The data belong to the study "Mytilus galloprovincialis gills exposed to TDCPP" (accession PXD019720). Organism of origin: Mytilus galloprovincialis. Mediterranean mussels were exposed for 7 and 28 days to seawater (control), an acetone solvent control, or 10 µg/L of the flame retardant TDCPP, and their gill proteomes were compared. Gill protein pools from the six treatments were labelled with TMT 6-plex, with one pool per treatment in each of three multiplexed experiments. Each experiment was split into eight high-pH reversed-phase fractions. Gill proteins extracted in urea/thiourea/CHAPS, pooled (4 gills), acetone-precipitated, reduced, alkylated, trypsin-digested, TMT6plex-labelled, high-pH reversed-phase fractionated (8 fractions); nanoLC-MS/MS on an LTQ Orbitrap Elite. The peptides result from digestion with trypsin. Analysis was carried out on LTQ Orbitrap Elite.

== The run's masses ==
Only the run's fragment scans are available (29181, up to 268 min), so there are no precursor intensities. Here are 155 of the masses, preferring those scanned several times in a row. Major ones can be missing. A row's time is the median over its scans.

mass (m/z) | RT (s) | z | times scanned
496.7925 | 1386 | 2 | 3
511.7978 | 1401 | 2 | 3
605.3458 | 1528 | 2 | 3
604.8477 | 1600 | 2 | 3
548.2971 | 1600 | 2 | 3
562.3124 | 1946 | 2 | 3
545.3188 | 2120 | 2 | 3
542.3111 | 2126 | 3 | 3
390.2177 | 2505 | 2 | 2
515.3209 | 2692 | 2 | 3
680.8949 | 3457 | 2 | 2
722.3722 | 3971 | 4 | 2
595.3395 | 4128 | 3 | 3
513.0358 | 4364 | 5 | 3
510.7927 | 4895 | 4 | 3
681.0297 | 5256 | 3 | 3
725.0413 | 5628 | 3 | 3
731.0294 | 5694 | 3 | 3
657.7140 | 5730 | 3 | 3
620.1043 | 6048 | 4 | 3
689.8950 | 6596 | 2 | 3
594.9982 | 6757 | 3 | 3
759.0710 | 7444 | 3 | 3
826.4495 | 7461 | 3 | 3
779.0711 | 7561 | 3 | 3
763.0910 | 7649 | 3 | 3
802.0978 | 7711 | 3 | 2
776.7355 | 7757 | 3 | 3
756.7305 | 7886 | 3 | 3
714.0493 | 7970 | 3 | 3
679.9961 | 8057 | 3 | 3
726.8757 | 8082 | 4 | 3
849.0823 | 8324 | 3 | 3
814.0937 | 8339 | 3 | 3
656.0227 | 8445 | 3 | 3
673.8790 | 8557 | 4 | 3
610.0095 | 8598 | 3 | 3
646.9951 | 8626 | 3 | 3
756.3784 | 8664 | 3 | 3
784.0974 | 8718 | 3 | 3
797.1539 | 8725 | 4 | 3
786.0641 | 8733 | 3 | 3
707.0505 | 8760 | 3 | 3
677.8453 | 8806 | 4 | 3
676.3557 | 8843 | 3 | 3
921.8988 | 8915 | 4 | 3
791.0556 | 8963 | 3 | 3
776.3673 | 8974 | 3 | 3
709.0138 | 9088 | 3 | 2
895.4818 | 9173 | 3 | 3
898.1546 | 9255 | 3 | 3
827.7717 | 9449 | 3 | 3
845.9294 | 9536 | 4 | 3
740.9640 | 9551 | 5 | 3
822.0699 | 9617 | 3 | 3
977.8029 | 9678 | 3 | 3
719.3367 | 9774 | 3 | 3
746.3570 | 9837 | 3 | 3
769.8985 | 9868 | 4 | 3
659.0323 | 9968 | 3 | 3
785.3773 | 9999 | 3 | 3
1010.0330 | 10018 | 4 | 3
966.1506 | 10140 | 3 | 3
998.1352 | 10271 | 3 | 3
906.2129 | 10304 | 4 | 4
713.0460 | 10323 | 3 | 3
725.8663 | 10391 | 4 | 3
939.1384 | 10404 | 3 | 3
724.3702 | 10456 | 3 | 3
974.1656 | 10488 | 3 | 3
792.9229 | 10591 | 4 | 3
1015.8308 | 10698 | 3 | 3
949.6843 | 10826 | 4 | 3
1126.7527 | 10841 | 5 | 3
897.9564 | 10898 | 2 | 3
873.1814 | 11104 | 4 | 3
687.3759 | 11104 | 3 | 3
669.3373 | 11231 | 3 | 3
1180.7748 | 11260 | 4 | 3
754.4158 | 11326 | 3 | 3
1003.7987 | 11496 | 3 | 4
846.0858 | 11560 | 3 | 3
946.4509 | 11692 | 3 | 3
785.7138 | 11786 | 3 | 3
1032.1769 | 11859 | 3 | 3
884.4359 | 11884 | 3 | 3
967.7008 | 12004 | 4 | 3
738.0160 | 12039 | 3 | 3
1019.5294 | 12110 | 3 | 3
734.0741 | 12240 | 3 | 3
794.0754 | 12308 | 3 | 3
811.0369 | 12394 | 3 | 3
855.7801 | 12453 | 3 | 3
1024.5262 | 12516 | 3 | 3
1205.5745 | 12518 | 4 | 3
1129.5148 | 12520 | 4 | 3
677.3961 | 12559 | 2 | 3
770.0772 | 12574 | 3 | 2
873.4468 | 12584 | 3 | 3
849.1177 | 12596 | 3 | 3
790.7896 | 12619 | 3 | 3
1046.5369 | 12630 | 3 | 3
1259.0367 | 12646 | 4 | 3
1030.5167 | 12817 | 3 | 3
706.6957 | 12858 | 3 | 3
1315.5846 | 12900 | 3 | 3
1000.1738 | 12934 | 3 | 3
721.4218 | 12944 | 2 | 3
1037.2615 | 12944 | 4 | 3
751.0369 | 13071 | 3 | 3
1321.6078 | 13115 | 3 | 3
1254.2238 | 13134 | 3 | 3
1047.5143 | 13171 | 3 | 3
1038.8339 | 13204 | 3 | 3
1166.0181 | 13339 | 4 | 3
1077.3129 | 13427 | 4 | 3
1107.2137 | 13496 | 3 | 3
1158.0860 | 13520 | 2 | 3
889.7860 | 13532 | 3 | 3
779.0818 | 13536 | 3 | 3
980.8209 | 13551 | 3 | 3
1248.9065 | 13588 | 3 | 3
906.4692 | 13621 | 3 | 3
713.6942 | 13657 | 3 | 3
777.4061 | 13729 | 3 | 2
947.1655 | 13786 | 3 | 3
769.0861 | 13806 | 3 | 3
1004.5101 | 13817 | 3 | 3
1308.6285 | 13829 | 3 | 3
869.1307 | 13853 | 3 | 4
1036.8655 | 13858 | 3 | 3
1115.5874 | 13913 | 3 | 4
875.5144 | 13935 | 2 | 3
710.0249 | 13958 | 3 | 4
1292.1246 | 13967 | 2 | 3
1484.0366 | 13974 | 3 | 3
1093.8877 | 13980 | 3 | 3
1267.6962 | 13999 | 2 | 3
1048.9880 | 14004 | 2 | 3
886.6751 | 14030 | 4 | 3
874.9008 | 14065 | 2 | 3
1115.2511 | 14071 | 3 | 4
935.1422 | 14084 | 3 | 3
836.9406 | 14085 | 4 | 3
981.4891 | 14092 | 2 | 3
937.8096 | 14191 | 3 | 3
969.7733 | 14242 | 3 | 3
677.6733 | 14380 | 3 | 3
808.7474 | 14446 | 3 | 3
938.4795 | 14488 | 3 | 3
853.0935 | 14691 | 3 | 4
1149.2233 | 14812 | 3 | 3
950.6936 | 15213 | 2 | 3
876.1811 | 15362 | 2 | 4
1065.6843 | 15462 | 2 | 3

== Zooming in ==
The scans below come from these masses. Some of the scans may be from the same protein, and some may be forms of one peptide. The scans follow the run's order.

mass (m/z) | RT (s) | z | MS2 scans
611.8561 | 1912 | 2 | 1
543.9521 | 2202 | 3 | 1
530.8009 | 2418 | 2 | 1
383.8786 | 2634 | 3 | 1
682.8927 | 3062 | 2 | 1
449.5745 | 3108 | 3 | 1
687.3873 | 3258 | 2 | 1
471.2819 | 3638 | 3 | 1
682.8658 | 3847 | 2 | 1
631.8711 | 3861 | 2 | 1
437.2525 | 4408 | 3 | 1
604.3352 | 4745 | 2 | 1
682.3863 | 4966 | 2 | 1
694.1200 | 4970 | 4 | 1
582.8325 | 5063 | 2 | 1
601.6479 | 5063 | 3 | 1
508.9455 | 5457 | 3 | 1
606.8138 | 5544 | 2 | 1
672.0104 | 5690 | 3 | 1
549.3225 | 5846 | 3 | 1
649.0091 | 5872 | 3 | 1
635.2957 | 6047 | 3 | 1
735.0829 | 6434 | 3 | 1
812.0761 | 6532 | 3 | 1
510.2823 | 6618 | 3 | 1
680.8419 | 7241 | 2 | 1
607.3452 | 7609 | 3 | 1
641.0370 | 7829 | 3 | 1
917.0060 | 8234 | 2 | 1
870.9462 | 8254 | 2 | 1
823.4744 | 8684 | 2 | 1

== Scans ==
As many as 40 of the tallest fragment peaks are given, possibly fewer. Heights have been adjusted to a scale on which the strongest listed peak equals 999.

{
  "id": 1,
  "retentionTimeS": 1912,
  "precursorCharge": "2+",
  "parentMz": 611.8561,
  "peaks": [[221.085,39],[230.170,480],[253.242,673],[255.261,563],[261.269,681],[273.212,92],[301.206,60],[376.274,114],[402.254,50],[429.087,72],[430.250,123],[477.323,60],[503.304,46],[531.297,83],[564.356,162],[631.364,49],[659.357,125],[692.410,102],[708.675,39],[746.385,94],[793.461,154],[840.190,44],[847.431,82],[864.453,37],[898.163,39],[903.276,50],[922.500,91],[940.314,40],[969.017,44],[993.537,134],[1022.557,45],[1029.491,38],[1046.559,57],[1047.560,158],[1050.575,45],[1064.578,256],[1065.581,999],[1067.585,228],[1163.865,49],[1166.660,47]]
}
Interpretation: (tmt)-AETQSTK(tmt)
Reliability: 99%
Labelled peaks: 230.17 = intact tag | 273.21 = a1 | 301.21 = b1 | 376.27 = y1 | 402.25 = a2 | 430.25 = b2 | 477.32 = y2 | 503.30 = a3 | 531.30 = b3 | 564.36 = y3 | 631.36 = a4 | 659.36 = b4 | 692.41 = y4 | 746.39 = b5 | 793.46 = y5 | 847.43 = b6 | 922.50 = y6

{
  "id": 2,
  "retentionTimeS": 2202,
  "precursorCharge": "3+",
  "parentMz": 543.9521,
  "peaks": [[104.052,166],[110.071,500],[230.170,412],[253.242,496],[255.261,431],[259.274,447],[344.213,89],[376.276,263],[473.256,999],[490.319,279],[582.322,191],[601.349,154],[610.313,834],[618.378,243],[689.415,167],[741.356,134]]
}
Interpretation: (tmt)-NEHMAEAQNK(tmt)
Reliability: 99%
Labelled peaks: 104.05 = Imm-M | 110.07 = Imm-H | 230.17 = intact tag | 344.21 = b1 | 376.28 = y1 | 473.26 = b2 | 490.32 = y2 | 582.32 = a3 | 601.35 = y3-NH3 | 610.31 = b3 | 618.38 = y3 | 689.42 = y4 | 741.36 = b4

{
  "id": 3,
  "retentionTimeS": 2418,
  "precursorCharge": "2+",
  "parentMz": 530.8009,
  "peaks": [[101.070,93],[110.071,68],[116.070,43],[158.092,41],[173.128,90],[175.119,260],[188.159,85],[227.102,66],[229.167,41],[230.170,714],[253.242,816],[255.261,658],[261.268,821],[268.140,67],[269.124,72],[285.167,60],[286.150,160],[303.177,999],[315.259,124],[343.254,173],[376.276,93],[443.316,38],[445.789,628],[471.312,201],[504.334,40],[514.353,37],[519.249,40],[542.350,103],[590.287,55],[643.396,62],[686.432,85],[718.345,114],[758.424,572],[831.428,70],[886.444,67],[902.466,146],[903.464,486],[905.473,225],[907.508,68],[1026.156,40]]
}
Interpretation: (tmt)-LQATDQR
Reliability: 99%
Labelled peaks: 101.07 = Imm-Q | 158.09 = y1-NH3 | 175.12 = y1 | 230.17 = intact tag | 285.17 = y2-H2O | 286.15 = y2-NH3 | 303.18 = y2 | 315.26 = a1 | 343.25 = b1 | 443.32 = a2 | 471.31 = b2 | 514.35 = a3 | 519.25 = y4 | 542.35 = b3 | 590.29 = y5 | 643.40 = b4 | 718.35 = y6 | 758.42 = b5

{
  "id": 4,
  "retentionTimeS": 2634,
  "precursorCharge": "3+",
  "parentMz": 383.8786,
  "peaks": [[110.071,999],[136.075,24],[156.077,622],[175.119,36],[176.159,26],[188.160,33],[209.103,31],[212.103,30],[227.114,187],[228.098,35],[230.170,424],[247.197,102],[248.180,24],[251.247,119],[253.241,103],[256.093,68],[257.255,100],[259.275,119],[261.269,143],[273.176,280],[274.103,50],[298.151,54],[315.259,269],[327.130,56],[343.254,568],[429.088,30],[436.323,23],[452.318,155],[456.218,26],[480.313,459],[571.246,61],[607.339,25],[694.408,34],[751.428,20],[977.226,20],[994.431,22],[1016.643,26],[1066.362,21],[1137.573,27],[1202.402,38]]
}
Interpretation: (tmt)-LHVDGTAAH
Reliability: 99%
Labelled peaks: 110.07 = Imm-H | 156.08 = y1 | 209.10 = y2-H2O | 227.11 = y2 | 230.17 = intact tag | 256.09 = internal DGT-H2O | 274.10 = internal DGT | 298.15 = y3 | 315.26 = a1 | 343.25 = b1 | 452.32 = a2 | 456.22 = y5 | 480.31 = b2 | 571.25 = y6 | 694.41 = b4 | 751.43 = b5

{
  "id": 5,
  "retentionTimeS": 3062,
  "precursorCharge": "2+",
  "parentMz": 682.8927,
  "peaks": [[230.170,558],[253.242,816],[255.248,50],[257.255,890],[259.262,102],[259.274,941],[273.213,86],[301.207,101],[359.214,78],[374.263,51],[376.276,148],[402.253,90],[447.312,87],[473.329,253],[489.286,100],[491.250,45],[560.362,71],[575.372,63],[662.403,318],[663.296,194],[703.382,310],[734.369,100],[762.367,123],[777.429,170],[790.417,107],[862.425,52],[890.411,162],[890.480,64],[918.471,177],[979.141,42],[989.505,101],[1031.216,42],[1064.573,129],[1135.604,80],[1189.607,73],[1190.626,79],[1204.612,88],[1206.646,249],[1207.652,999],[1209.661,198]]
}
Interpretation: (tmt)-ATSVDSQAK(tmt)
Reliability: 99%
Labelled peaks: 230.17 = intact tag | 273.21 = a1 | 301.21 = b1 | 374.26 = a2 | 376.28 = y1 | 402.25 = b2 | 447.31 = y2 | 489.29 = b3 | 575.37 = y3 | 662.40 = y4 | 703.38 = b5 | 777.43 = y5 | 790.42 = b6 | 890.48 = a7 | 918.47 = b7 | 989.51 = b8 | 1064.57 = y8

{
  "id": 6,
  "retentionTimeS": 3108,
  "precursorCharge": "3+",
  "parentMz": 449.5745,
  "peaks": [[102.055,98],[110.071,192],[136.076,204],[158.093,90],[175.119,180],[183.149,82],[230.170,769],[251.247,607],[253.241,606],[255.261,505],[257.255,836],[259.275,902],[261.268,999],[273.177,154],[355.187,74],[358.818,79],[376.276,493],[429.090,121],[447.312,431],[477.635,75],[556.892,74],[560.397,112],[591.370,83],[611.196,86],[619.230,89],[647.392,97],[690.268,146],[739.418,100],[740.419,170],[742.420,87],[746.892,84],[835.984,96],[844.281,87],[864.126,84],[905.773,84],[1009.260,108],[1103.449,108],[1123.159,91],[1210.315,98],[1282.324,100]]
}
Interpretation: C(cam)THYGAPLAK(tmt)
Reliability: 99%
Labelled peaks: 110.07 = Imm-H | 136.08 = Imm-Y | 230.17 = intact tag | 376.28 = y1 | 447.31 = y2 | 560.40 = y3 | 619.23 = b5 | 690.27 = b6

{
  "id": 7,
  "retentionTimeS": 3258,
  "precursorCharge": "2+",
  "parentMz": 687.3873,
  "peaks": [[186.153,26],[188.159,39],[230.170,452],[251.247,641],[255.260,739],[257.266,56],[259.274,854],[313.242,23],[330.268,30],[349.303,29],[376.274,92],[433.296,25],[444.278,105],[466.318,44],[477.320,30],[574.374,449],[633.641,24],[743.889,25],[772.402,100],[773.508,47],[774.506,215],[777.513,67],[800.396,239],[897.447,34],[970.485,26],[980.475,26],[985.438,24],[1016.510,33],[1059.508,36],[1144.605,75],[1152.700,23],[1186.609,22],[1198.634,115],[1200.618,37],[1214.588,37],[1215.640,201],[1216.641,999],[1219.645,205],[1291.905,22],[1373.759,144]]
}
Interpretation: no confident match

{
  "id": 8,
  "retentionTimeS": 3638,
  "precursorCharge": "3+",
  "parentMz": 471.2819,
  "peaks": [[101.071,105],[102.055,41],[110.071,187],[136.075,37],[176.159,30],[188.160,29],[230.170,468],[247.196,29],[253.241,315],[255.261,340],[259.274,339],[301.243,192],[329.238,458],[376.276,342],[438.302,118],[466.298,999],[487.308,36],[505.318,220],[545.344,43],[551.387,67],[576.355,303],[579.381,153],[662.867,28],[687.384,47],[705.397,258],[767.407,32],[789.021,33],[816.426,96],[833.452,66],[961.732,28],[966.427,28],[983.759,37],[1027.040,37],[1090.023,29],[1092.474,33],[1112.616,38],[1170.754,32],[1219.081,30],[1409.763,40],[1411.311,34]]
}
Interpretation: (tmt)-VHIQEAEK(tmt)
Reliability: 99%
Labelled peaks: 101.07 = Imm-Q | 102.06 = Imm-E | 110.07 = Imm-H | 230.17 = intact tag | 301.24 = a1 | 329.24 = b1 | 376.28 = y1 | 438.30 = a2 | 466.30 = b2 | 487.31 = y2-H2O | 505.32 = y2 | 551.39 = a3 | 576.36 = y3 | 579.38 = b3 | 687.38 = y4-H2O | 705.40 = y4 | 816.43 = y5-NH3 | 833.45 = y5

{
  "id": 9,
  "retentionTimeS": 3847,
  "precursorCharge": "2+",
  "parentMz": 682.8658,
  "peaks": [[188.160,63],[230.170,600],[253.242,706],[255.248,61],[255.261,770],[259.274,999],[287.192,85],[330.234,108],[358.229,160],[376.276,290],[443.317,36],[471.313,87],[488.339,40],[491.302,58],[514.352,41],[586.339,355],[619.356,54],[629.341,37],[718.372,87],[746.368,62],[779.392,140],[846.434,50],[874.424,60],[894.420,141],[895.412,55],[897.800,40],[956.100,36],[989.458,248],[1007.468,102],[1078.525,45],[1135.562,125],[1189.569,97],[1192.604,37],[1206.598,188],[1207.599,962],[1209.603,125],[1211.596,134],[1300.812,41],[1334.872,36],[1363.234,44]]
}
Interpretation: (tmt)-GALDC(cam)QDK(tmt)
Reliability: 99%
Labelled peaks: 230.17 = intact tag | 287.19 = b1 | 330.23 = a2 | 358.23 = b2 | 376.28 = y1 | 443.32 = a3 | 471.31 = b3 | 491.30 = y2 | 586.34 = b4 | 619.36 = y3 | 718.37 = a5 | 746.37 = b5 | 779.39 = y4 | 846.43 = a6 | 874.42 = b6 | 894.42 = y5 | 989.46 = b7

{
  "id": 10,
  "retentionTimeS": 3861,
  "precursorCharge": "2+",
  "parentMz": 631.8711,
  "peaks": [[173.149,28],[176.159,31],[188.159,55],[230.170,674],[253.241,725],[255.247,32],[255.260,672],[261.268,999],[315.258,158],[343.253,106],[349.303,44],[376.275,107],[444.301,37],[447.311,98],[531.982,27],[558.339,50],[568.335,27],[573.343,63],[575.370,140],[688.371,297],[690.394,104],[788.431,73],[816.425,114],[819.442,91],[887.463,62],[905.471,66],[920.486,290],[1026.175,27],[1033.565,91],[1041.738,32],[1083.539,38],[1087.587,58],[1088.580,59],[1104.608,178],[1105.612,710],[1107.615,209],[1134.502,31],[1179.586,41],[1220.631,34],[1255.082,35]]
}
Interpretation: (tmt)-ITEDQAK(tmt)
Reliability: 90%
Labelled peaks: 230.17 = intact tag | 315.26 = a1 | 343.25 = b1 | 376.28 = y1 | 444.30 = b2 | 447.31 = y2 | 558.34 = y3-NH3 | 573.34 = b3 | 575.37 = y3 | 688.37 = b4 | 690.39 = y4 | 788.43 = a5 | 816.43 = b5 | 819.44 = y5 | 887.46 = b6 | 920.49 = y6

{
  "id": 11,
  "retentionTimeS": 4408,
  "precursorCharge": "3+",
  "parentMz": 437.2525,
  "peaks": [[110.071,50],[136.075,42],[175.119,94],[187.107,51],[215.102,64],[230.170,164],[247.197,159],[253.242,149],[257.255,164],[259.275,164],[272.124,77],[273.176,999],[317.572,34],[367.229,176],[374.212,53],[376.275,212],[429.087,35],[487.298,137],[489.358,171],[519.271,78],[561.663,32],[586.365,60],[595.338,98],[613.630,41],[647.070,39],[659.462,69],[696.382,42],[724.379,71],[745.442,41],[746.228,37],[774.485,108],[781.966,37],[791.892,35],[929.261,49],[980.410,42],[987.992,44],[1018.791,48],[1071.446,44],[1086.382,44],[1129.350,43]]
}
Interpretation: (tmt)-HIDEVLAQR
Reliability: 95%
Labelled peaks: 110.07 = Imm-H | 175.12 = y1 | 230.17 = intact tag | 367.23 = b1 | 374.21 = y3 | 487.30 = y4 | 586.37 = y5 | 595.34 = b3 | 696.38 = a4 | 724.38 = b4

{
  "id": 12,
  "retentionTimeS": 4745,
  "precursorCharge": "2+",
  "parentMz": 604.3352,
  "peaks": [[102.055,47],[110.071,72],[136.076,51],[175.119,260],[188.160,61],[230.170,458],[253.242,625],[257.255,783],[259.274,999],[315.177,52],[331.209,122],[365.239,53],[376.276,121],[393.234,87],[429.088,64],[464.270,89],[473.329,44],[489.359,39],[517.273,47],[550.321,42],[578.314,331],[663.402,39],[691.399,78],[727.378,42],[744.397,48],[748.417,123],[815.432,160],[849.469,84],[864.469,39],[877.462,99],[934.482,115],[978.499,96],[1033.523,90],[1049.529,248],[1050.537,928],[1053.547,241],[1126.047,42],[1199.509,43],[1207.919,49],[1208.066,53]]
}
Interpretation: (tmt)-YANIGEGVR
Reliability: 99%
Labelled peaks: 102.06 = Imm-E | 136.08 = Imm-Y | 175.12 = y1 | 230.17 = intact tag | 331.21 = y3 | 365.24 = a1 | 393.23 = b1 | 464.27 = b2 | 517.27 = y5 | 550.32 = a3 | 578.31 = b3 | 663.40 = a4 | 691.40 = b4 | 727.38 = y7-NH3 | 744.40 = y7 | 748.42 = b5 | 815.43 = y8 | 849.47 = a6 | 877.46 = b6 | 934.48 = b7

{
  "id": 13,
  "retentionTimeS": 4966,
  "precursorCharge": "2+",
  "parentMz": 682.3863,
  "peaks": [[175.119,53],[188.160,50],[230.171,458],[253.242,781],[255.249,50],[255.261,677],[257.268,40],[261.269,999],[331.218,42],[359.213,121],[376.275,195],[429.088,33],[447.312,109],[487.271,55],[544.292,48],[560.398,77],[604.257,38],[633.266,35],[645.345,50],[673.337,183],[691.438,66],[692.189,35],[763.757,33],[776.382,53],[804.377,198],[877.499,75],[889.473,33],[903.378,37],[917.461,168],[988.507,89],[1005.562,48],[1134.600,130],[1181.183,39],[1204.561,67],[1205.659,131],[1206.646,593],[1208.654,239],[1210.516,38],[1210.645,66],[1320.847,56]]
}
Interpretation: (tmt)-EQGEMLAK(tmt)
Reliability: 99%
Labelled peaks: 230.17 = intact tag | 331.22 = a1 | 359.21 = b1 | 376.28 = y1 | 447.31 = y2 | 487.27 = b2 | 544.29 = b3 | 560.40 = y3 | 645.35 = a4 | 673.34 = b4 | 691.44 = y4 | 776.38 = a5 | 804.38 = b5 | 877.50 = y6 | 917.46 = b6 | 988.51 = b7 | 1005.56 = y7

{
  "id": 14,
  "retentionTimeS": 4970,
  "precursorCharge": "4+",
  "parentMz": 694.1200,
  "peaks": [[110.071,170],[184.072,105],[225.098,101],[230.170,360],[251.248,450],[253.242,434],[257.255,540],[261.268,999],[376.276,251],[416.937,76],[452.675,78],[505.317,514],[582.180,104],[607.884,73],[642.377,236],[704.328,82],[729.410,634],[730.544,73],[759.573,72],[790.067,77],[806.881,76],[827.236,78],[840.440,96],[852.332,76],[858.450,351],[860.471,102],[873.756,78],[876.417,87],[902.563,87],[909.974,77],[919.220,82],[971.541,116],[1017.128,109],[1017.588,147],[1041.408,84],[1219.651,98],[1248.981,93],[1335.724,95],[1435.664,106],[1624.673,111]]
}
Interpretation: (tmt)-K(tmt)SDIN(deam)GIADNNSNLESHEK(tmt)
Reliability: 85%
Labelled peaks: 110.07 = Imm-H | 230.17 = intact tag | 376.28 = y1 | 505.32 = y2 | 642.38 = y3 | 729.41 = y4 | 840.44 = y5-H2O | 858.45 = y5 | 902.56 = b4 | 971.54 = y6 | 1017.59 = b5

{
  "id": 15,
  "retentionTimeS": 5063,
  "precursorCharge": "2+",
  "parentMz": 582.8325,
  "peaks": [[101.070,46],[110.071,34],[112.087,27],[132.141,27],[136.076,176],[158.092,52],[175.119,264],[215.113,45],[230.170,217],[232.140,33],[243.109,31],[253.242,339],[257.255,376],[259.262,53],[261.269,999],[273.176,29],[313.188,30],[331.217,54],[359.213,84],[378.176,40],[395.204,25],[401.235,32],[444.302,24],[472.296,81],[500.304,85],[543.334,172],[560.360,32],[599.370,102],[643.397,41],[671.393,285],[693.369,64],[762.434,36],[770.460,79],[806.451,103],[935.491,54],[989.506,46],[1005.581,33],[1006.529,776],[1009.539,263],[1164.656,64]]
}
Interpretation: (tmt)-ELAQVYGR
Reliability: 99%
Labelled peaks: 101.07 = Imm-Q | 112.09 = Imm-R-NH3 | 136.08 = Imm-Y | 158.09 = y1-NH3 | 175.12 = y1 | 215.11 = y2-NH3 | 230.17 = intact tag | 232.14 = y2 | 313.19 = internal LAQ | 331.22 = a1 | 359.21 = b1 | 378.18 = y3-NH3 | 395.20 = y3 | 444.30 = a2 | 472.30 = b2 | 543.33 = b3 | 643.40 = a4 | 671.39 = b4 | 693.37 = y6 | 770.46 = b5 | 806.45 = y7 | 1164.66 = prec

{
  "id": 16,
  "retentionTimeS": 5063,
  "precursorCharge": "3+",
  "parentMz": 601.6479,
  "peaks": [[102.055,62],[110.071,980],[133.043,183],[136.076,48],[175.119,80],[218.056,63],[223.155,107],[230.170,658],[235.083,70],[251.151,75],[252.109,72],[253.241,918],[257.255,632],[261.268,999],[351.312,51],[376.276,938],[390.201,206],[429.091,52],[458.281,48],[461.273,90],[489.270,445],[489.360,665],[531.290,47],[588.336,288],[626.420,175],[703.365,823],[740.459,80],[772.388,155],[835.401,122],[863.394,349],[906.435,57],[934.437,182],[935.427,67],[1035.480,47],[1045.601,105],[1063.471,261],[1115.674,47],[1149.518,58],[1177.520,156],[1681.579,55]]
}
Interpretation: (tmt)-C(cam)VVDC(cam)AENHIK(tmt)
Reliability: 99%
Labelled peaks: 102.06 = Imm-E | 110.07 = Imm-H | 133.04 = Imm-C(cam) | 223.16 = internal HI-CO | 230.17 = intact tag | 251.15 = internal HI | 252.11 = internal NH | 376.28 = y1 | 390.20 = b1 | 461.27 = a2 | 489.27 = b2 | 489.36 = y2 | 588.34 = b3 | 626.42 = y3 | 703.37 = b4 | 740.46 = y4 | 835.40 = a5 | 863.39 = b5 | 906.44 = a6 | 934.44 = b6 | 1035.48 = a7 | 1063.47 = b7 | 1149.52 = a8 | 1177.52 = b8

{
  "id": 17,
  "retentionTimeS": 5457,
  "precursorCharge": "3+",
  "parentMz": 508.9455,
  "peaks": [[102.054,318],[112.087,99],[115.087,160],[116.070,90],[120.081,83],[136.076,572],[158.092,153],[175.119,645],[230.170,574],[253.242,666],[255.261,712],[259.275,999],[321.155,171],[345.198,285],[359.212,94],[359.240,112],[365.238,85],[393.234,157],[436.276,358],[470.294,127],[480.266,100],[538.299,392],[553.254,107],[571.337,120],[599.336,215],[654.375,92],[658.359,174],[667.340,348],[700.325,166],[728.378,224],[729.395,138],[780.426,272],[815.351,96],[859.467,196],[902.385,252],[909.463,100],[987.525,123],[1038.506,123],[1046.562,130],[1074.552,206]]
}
Interpretation: (tmt)-TREELESLYR
Reliability: 99%
Labelled peaks: 102.05 = Imm-E | 112.09 = Imm-R-NH3 | 136.08 = Imm-Y | 158.09 = y1-NH3 | 175.12 = y1 | 230.17 = intact tag | 321.16 = y2-NH3 | 470.29 = b2-NH3 | 538.30 = y4 | 599.34 = b3-NH3 | 667.34 = y5 | 728.38 = b4-NH3 | 780.43 = y6 | 909.46 = y7 | 987.53 = b6 | 1038.51 = y8 | 1046.56 = a7 | 1074.55 = b7

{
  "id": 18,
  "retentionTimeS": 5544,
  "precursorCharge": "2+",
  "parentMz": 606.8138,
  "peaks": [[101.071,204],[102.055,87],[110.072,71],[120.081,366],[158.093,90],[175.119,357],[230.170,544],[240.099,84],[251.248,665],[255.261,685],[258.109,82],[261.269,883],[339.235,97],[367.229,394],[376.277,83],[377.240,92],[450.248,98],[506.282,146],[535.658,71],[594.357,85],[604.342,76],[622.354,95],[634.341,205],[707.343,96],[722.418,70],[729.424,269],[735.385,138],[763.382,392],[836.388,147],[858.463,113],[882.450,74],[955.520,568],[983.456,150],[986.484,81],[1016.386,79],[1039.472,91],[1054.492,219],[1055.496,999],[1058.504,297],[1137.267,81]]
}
Interpretation: (tmt)-FEQEFQR
Reliability: 98%
Labelled peaks: 101.07 = Imm-Q | 102.06 = Imm-E | 120.08 = Imm-F | 158.09 = y1-NH3 | 175.12 = y1 | 230.17 = intact tag | 377.24 = b1 | 450.25 = y3 | 506.28 = b2 | 634.34 = b3 | 707.34 = y5 | 735.39 = a4 | 763.38 = b4 | 836.39 = y6
Probably mixed in: (tmt)-HPGTQLPEAQEIIR (3+, m/z 606.67): 622.35 = b4 | 729.42 = y6 | 858.46 = y7 | 955.52 = y8

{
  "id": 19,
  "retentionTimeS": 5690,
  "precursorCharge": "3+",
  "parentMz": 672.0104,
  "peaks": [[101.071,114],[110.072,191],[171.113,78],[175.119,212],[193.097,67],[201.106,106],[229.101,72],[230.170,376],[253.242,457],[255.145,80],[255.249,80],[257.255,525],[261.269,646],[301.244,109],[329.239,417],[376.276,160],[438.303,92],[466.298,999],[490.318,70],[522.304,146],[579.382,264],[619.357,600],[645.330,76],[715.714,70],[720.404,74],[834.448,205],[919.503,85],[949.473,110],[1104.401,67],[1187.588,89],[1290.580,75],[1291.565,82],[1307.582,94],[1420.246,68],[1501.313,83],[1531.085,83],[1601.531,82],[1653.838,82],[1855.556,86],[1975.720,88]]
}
Interpretation: (tmt)-VHIQDENDNTPTFVR
Reliability: 99%
Labelled peaks: 101.07 = Imm-Q | 110.07 = Imm-H | 175.12 = y1 | 230.17 = intact tag | 301.24 = a1 | 329.24 = b1 | 438.30 = a2 | 466.30 = b2 | 522.30 = y4 | 579.38 = b3 | 619.36 = y5 | 720.40 = y6 | 834.45 = y7 | 949.47 = y8 | 1307.58 = y11

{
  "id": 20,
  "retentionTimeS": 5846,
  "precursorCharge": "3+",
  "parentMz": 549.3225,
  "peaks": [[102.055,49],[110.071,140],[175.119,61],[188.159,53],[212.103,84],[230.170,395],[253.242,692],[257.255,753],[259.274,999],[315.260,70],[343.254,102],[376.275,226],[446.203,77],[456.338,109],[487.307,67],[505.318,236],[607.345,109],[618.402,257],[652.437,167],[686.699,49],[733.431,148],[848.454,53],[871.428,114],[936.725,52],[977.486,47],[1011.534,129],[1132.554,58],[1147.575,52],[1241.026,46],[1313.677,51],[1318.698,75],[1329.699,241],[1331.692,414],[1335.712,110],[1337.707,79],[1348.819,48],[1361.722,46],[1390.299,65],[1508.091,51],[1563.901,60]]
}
Interpretation: (tmt)-LIGREDDLEK(tmt)
Reliability: 98%
Labelled peaks: 102.06 = Imm-E | 230.17 = intact tag | 315.26 = a1 | 343.25 = b1 | 376.28 = y1 | 456.34 = b2 | 487.31 = y2-H2O | 505.32 = y2 | 618.40 = y3 | 652.44 = b4-NH3 | 733.43 = y4 | 848.45 = y5 | 1011.53 = b7-NH3

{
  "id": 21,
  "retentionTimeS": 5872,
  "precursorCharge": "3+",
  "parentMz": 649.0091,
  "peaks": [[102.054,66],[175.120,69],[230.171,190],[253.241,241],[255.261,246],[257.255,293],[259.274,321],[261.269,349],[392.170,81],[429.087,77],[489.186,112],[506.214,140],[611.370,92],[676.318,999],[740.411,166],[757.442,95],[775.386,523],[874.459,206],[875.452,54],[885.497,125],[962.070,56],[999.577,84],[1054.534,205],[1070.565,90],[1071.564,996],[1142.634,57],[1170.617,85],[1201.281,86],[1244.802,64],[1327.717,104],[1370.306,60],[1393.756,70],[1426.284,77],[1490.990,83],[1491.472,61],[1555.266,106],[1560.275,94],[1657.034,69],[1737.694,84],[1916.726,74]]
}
Interpretation: (tmt)-RLEEAGADVVGINC(cam)GR
Reliability: 99%
Labelled peaks: 102.05 = Imm-E | 175.12 = y1 | 230.17 = intact tag | 392.17 = y3 | 489.19 = y4-NH3 | 506.21 = y4 | 611.37 = b3-NH3 | 676.32 = y6 | 740.41 = b4-NH3 | 757.44 = b4 | 775.39 = y7 | 874.46 = y8 | 885.50 = b6 | 1054.53 = b8-NH3 | 1071.56 = b8 | 1142.63 = a9 | 1170.62 = b9

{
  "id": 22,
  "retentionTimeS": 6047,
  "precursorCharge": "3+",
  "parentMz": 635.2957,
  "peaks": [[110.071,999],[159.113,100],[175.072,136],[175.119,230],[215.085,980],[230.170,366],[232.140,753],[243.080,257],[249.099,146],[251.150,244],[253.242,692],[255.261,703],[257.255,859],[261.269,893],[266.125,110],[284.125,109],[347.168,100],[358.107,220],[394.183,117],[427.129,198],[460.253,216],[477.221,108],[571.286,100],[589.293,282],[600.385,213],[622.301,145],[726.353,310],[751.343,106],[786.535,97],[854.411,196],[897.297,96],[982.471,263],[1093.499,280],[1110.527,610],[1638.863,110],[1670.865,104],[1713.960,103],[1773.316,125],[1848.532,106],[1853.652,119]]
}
Interpretation: unidentified

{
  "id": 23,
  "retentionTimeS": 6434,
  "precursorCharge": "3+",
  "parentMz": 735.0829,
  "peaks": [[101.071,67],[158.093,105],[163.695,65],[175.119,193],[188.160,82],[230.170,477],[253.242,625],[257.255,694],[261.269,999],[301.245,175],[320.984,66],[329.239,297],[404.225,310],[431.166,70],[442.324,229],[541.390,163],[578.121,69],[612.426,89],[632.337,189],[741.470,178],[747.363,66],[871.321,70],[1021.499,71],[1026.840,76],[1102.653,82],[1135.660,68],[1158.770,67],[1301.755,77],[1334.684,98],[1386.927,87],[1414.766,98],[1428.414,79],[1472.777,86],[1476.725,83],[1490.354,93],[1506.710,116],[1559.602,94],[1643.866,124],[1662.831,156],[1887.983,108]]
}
Interpretation: (tmt)-VLVAEQTEK(tmt)DIDQTR
Reliability: 99%
Labelled peaks: 101.07 = Imm-Q | 158.09 = y1-NH3 | 175.12 = y1 | 230.17 = intact tag | 301.25 = a1 | 329.24 = b1 | 404.23 = y3 | 442.32 = b2 | 541.39 = b3 | 612.43 = b4 | 632.34 = y5 | 741.47 = b5 | 747.36 = y6 | 1662.83 = y12

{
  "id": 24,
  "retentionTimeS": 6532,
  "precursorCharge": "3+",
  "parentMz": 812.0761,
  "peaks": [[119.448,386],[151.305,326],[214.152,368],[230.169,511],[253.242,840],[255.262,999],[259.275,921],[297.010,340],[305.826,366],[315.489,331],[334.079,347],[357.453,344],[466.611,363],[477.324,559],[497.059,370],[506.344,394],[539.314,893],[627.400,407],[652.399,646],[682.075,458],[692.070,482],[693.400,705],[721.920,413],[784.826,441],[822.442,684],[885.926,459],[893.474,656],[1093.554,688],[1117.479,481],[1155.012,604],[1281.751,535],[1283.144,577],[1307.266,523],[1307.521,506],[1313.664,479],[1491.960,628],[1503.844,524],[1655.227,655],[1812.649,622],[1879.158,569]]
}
Interpretation: (tmt)-TAHLTEDNMVAEAETDTK(tmt)
Reliability: 90%
Labelled peaks: 230.17 = intact tag | 477.32 = y2 | 539.31 = b3 | 652.40 = b4 | 693.40 = y4 | 822.44 = y5 | 893.47 = y6 | 1093.55 = y8

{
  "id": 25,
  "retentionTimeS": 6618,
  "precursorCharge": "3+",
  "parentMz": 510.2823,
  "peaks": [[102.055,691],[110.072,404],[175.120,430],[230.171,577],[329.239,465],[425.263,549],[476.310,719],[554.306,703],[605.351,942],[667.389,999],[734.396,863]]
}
Interpretation: (tmt)-VFEEQLELHR
Reliability: 99%
Labelled peaks: 102.06 = Imm-E | 110.07 = Imm-H | 175.12 = y1 | 230.17 = intact tag | 329.24 = b1 | 425.26 = y3 | 476.31 = b2 | 554.31 = y4 | 605.35 = b3 | 667.39 = y5 | 734.40 = b4

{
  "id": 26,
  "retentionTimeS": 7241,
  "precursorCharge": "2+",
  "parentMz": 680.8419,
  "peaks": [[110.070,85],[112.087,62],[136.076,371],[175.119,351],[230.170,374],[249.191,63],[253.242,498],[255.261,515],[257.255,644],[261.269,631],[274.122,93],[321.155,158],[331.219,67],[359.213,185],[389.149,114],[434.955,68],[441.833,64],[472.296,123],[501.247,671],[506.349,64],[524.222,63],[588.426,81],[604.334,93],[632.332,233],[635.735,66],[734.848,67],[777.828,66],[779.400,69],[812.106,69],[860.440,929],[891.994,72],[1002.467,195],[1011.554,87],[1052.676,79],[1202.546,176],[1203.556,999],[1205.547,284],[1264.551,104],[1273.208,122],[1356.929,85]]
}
Interpretation: (tmt)-ELC(cam)IDYYR
Reliability: 95%
Labelled peaks: 112.09 = Imm-R-NH3 | 136.08 = Imm-Y | 175.12 = y1 | 230.17 = intact tag | 321.16 = y2-NH3 | 331.22 = a1 | 359.21 = b1 | 389.15 = internal C(cam)ID | 472.30 = b2 | 501.25 = y3 | 604.33 = a3 | 632.33 = b3 | 860.44 = b5 | 1002.47 = y7

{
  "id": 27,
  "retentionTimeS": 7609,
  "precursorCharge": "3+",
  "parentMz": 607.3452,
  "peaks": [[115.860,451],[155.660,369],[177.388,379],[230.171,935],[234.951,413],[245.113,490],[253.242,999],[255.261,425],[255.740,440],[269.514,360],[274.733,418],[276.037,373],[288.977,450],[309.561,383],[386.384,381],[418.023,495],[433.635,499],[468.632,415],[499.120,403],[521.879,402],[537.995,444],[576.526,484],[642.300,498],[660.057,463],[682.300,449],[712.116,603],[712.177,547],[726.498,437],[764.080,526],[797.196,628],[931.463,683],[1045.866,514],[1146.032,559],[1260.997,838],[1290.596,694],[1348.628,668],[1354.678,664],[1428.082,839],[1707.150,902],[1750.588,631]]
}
Interpretation: no confident match

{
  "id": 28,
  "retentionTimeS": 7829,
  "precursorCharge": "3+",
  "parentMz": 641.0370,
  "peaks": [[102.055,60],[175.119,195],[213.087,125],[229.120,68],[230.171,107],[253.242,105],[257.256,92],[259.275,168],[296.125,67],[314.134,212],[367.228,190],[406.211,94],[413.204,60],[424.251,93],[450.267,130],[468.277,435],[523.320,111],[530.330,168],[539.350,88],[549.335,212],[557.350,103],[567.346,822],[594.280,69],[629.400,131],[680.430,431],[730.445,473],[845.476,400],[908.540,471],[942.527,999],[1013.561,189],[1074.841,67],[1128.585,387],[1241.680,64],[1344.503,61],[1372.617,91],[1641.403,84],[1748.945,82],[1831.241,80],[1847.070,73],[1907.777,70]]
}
Interpretation: (tmt)-HTVILDAPDTVLIER
Reliability: 99%
Labelled peaks: 102.06 = Imm-E | 175.12 = y1 | 213.09 = internal PD | 229.12 = internal LD | 230.17 = intact tag | 296.13 = internal PDT-H2O | 314.13 = internal PDT | 367.23 = b1 | 413.20 = internal PDTV | 450.27 = b2-H2O | 468.28 = b2 | 530.33 = y4 | 539.35 = a3 | 549.34 = b3-H2O | 567.35 = b3 | 629.40 = y5 | 680.43 = b4 | 730.45 = y6 | 845.48 = y7 | 908.54 = b6 | 942.53 = y8 | 1013.56 = y9 | 1128.59 = y10 | 1241.68 = y11

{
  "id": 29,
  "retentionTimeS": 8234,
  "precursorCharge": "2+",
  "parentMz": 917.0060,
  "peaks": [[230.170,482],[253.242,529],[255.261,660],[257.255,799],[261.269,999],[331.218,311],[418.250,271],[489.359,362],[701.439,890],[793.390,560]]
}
Interpretation: (tmt)-TSPYDEPIPDLK(tmt)
Reliability: 90%
Labelled peaks: 230.17 = intact tag | 331.22 = b1 | 418.25 = b2 | 489.36 = y2 | 701.44 = y4 | 793.39 = b5

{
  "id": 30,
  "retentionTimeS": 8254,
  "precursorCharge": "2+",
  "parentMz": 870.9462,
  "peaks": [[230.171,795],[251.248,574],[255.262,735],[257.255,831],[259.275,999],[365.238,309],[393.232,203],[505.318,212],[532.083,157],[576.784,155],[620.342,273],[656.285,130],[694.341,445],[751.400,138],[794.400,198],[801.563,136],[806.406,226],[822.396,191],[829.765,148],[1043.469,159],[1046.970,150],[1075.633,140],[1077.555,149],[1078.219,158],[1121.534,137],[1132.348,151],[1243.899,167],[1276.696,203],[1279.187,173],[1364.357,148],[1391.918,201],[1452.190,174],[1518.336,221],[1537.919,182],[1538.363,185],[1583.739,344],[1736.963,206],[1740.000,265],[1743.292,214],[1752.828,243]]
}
Interpretation: (tmt)-YWDQLADDEK(tmt)
Reliability: 99%
Labelled peaks: 230.17 = intact tag | 365.24 = a1 | 393.23 = b1 | 505.32 = y2 | 620.34 = y3 | 694.34 = b3 | 794.40 = a4 | 806.41 = y5 | 822.40 = b4 | 1121.53 = b7

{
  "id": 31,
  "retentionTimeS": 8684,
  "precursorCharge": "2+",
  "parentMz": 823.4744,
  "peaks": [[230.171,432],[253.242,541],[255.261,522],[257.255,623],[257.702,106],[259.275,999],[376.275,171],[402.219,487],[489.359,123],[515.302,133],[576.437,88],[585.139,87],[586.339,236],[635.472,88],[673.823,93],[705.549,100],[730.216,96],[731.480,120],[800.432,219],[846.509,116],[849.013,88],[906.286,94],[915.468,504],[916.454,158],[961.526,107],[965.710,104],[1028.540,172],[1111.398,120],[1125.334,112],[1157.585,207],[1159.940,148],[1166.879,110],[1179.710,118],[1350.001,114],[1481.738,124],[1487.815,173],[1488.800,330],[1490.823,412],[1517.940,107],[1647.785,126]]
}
Interpretation: (tmt)-GDIAVDDIELK(tmt)
Reliability: 99%
Labelled peaks: 230.17 = intact tag | 376.28 = y1 | 402.22 = b2 | 489.36 = y2 | 515.30 = b3 | 586.34 = b4 | 731.48 = y4 | 800.43 = b6 | 846.51 = y5 | 915.47 = b7 | 961.53 = y6 | 1028.54 = b8 | 1157.59 = b9

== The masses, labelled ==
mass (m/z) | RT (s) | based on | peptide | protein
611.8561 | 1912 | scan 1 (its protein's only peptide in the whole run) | (tmt)-AETQSTK(tmt) | La-related protein 1 (A0A8B6HTX5) (rests on one peptide)
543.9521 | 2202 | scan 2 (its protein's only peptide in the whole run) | (tmt)-NEHMAEAQNK(tmt) | Calcium/calmodulin-dependent protein kinase type IV (A0A8B6F0Y2) (rests on one peptide)
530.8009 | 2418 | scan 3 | (tmt)-LQATDQR | Afadin (A0A8B6HJJ4)
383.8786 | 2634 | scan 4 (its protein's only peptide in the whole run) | (tmt)-LHVDGTAAH | Heat shock protein beta-11 (A0A8B6BI19) (rests on one peptide)
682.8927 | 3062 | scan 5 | (tmt)-ATSVDSQAK(tmt) | Rieske domain-containing protein (A0A8B6CDT6)
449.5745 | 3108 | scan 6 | C(cam)THYGAPLAK(tmt) | Rieske domain-containing protein (A0A8B6CDT6)
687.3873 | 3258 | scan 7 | unknown | -
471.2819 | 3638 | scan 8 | (tmt)-VHIQEAEK(tmt) | Afadin (A0A8B6HJJ4)
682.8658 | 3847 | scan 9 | (tmt)-GALDC(cam)QDK(tmt) | Protein FAM136A (A0A8B6EIP6)
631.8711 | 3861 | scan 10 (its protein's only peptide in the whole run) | (tmt)-ITEDQAK(tmt) | Disks large protein 1 (A0A8B6ENN7) (rests on one peptide)
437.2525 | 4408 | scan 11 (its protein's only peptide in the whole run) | (tmt)-HIDEVLAQR | Ellis van creveld syndrome protein 2 (A0A8B6GQZ4) (rests on one peptide)
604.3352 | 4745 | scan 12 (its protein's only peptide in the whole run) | (tmt)-YANIGEGVR | Mannose-1-phosphate guanylyltransferase (A0A8B6DB59) (rests on one peptide)
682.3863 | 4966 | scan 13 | (tmt)-EQGEMLAK(tmt) | Adenylate kinase (A0A8B6H7L7)
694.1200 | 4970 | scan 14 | (tmt)-K(tmt)SDIN(deam)GIADNNSNLESHEK(tmt) | Rieske domain-containing protein (A0A8B6CDT6)
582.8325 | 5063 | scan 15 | (tmt)-ELAQVYGR | Betaine-homocysteine S-methyltransferase (A0A8B6E202)
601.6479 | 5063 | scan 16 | (tmt)-C(cam)VVDC(cam)AENHIK(tmt) | Protein FAM136A (A0A8B6EIP6)
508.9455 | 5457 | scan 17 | (tmt)-TREELESLYR | Cilia- and flagella-associated protein 206 (A0A8B6GA24)
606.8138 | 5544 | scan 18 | (tmt)-FEQEFQR | Afadin (A0A8B6HJJ4)
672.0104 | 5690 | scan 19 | (tmt)-VHIQDENDNTPTFVR | Protocadherin Fat 4 (A0A8B6E396)
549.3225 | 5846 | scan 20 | (tmt)-LIGREDDLEK(tmt) | Betaine-homocysteine S-methyltransferase (A0A8B6E202)
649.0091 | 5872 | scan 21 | (tmt)-RLEEAGADVVGINC(cam)GR | Betaine-homocysteine S-methyltransferase (A0A8B6E202)
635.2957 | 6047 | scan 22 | unknown | -
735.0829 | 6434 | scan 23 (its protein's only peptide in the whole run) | (tmt)-VLVAEQTEK(tmt)DIDQTR | Dynein heavy chain, axonemal (A0A8B6CV28) (rests on one peptide)
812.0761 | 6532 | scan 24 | (tmt)-TAHLTEDNMVAEAETDTK(tmt) | Adenylate kinase (A0A8B6H7L7)
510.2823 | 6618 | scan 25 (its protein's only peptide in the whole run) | (tmt)-VFEEQLELHR | Phosphoinositide-3-kinase, regulatory subunit (A0A8B6DN75) (rests on one peptide)
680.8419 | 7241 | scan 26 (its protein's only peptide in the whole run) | (tmt)-ELC(cam)IDYYR | EF-hand domain-containing protein (A0A8B6D2T9) (rests on one peptide)
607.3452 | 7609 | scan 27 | unknown | -
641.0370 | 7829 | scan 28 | (tmt)-HTVILDAPDTVLIER | Adenylate kinase (A0A8B6H7L7)
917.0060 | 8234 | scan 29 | (tmt)-TSPYDEPIPDLK(tmt) | Protocadherin Fat 4 (A0A8B6E396)
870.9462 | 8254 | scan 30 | (tmt)-YWDQLADDEK(tmt) | UDP-N-acetylglucosamine diphosphorylase (A0A8B6DNN5)
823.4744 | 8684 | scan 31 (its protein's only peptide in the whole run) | (tmt)-GDIAVDDIELK(tmt) | Metalloendopeptidase (A0A8B6BG18) (rests on one peptide)

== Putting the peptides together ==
- Scans 3, 8 and 18: 3 peptides of Afadin (MGAL_10B075849, A0A8B6HJJ4). These scans cover residues 503-509, 800-806 and 925-932 of its 1234 residues.
- Scans 5, 6 and 14: 3 peptides of Rieske domain-containing protein (MGAL_10B086507, A0A8B6CDT6). These scans cover residues 74-92, 437-446 and 593-601 of its 939 residues.
- Scans 9 and 16: 2 peptides of Protein FAM136A (MGAL_10B013785, A0A8B6EIP6). These scans cover residues 61-68 and 92-102 of its 121 residues.
- Scans 13, 24 and 28: 3 peptides of Adenylate kinase (MGAL_10B092028, A0A8B6H7L7). These scans cover residues 83-100, 160-174 and 360-367 of its 479 residues.
- Scans 15, 20 and 21: 3 peptides of Betaine-homocysteine S-methyltransferase (MGAL_10B076856, A0A8B6E202). These scans cover residues 78-87, 198-213 and 304-311 of its 353 residues.
- Scans 19 and 29: 2 peptides of Protocadherin Fat 4 (MGAL_10B034326, A0A8B6E396). These scans cover residues 1069-1083 and 1864-1875 of its 1910 residues.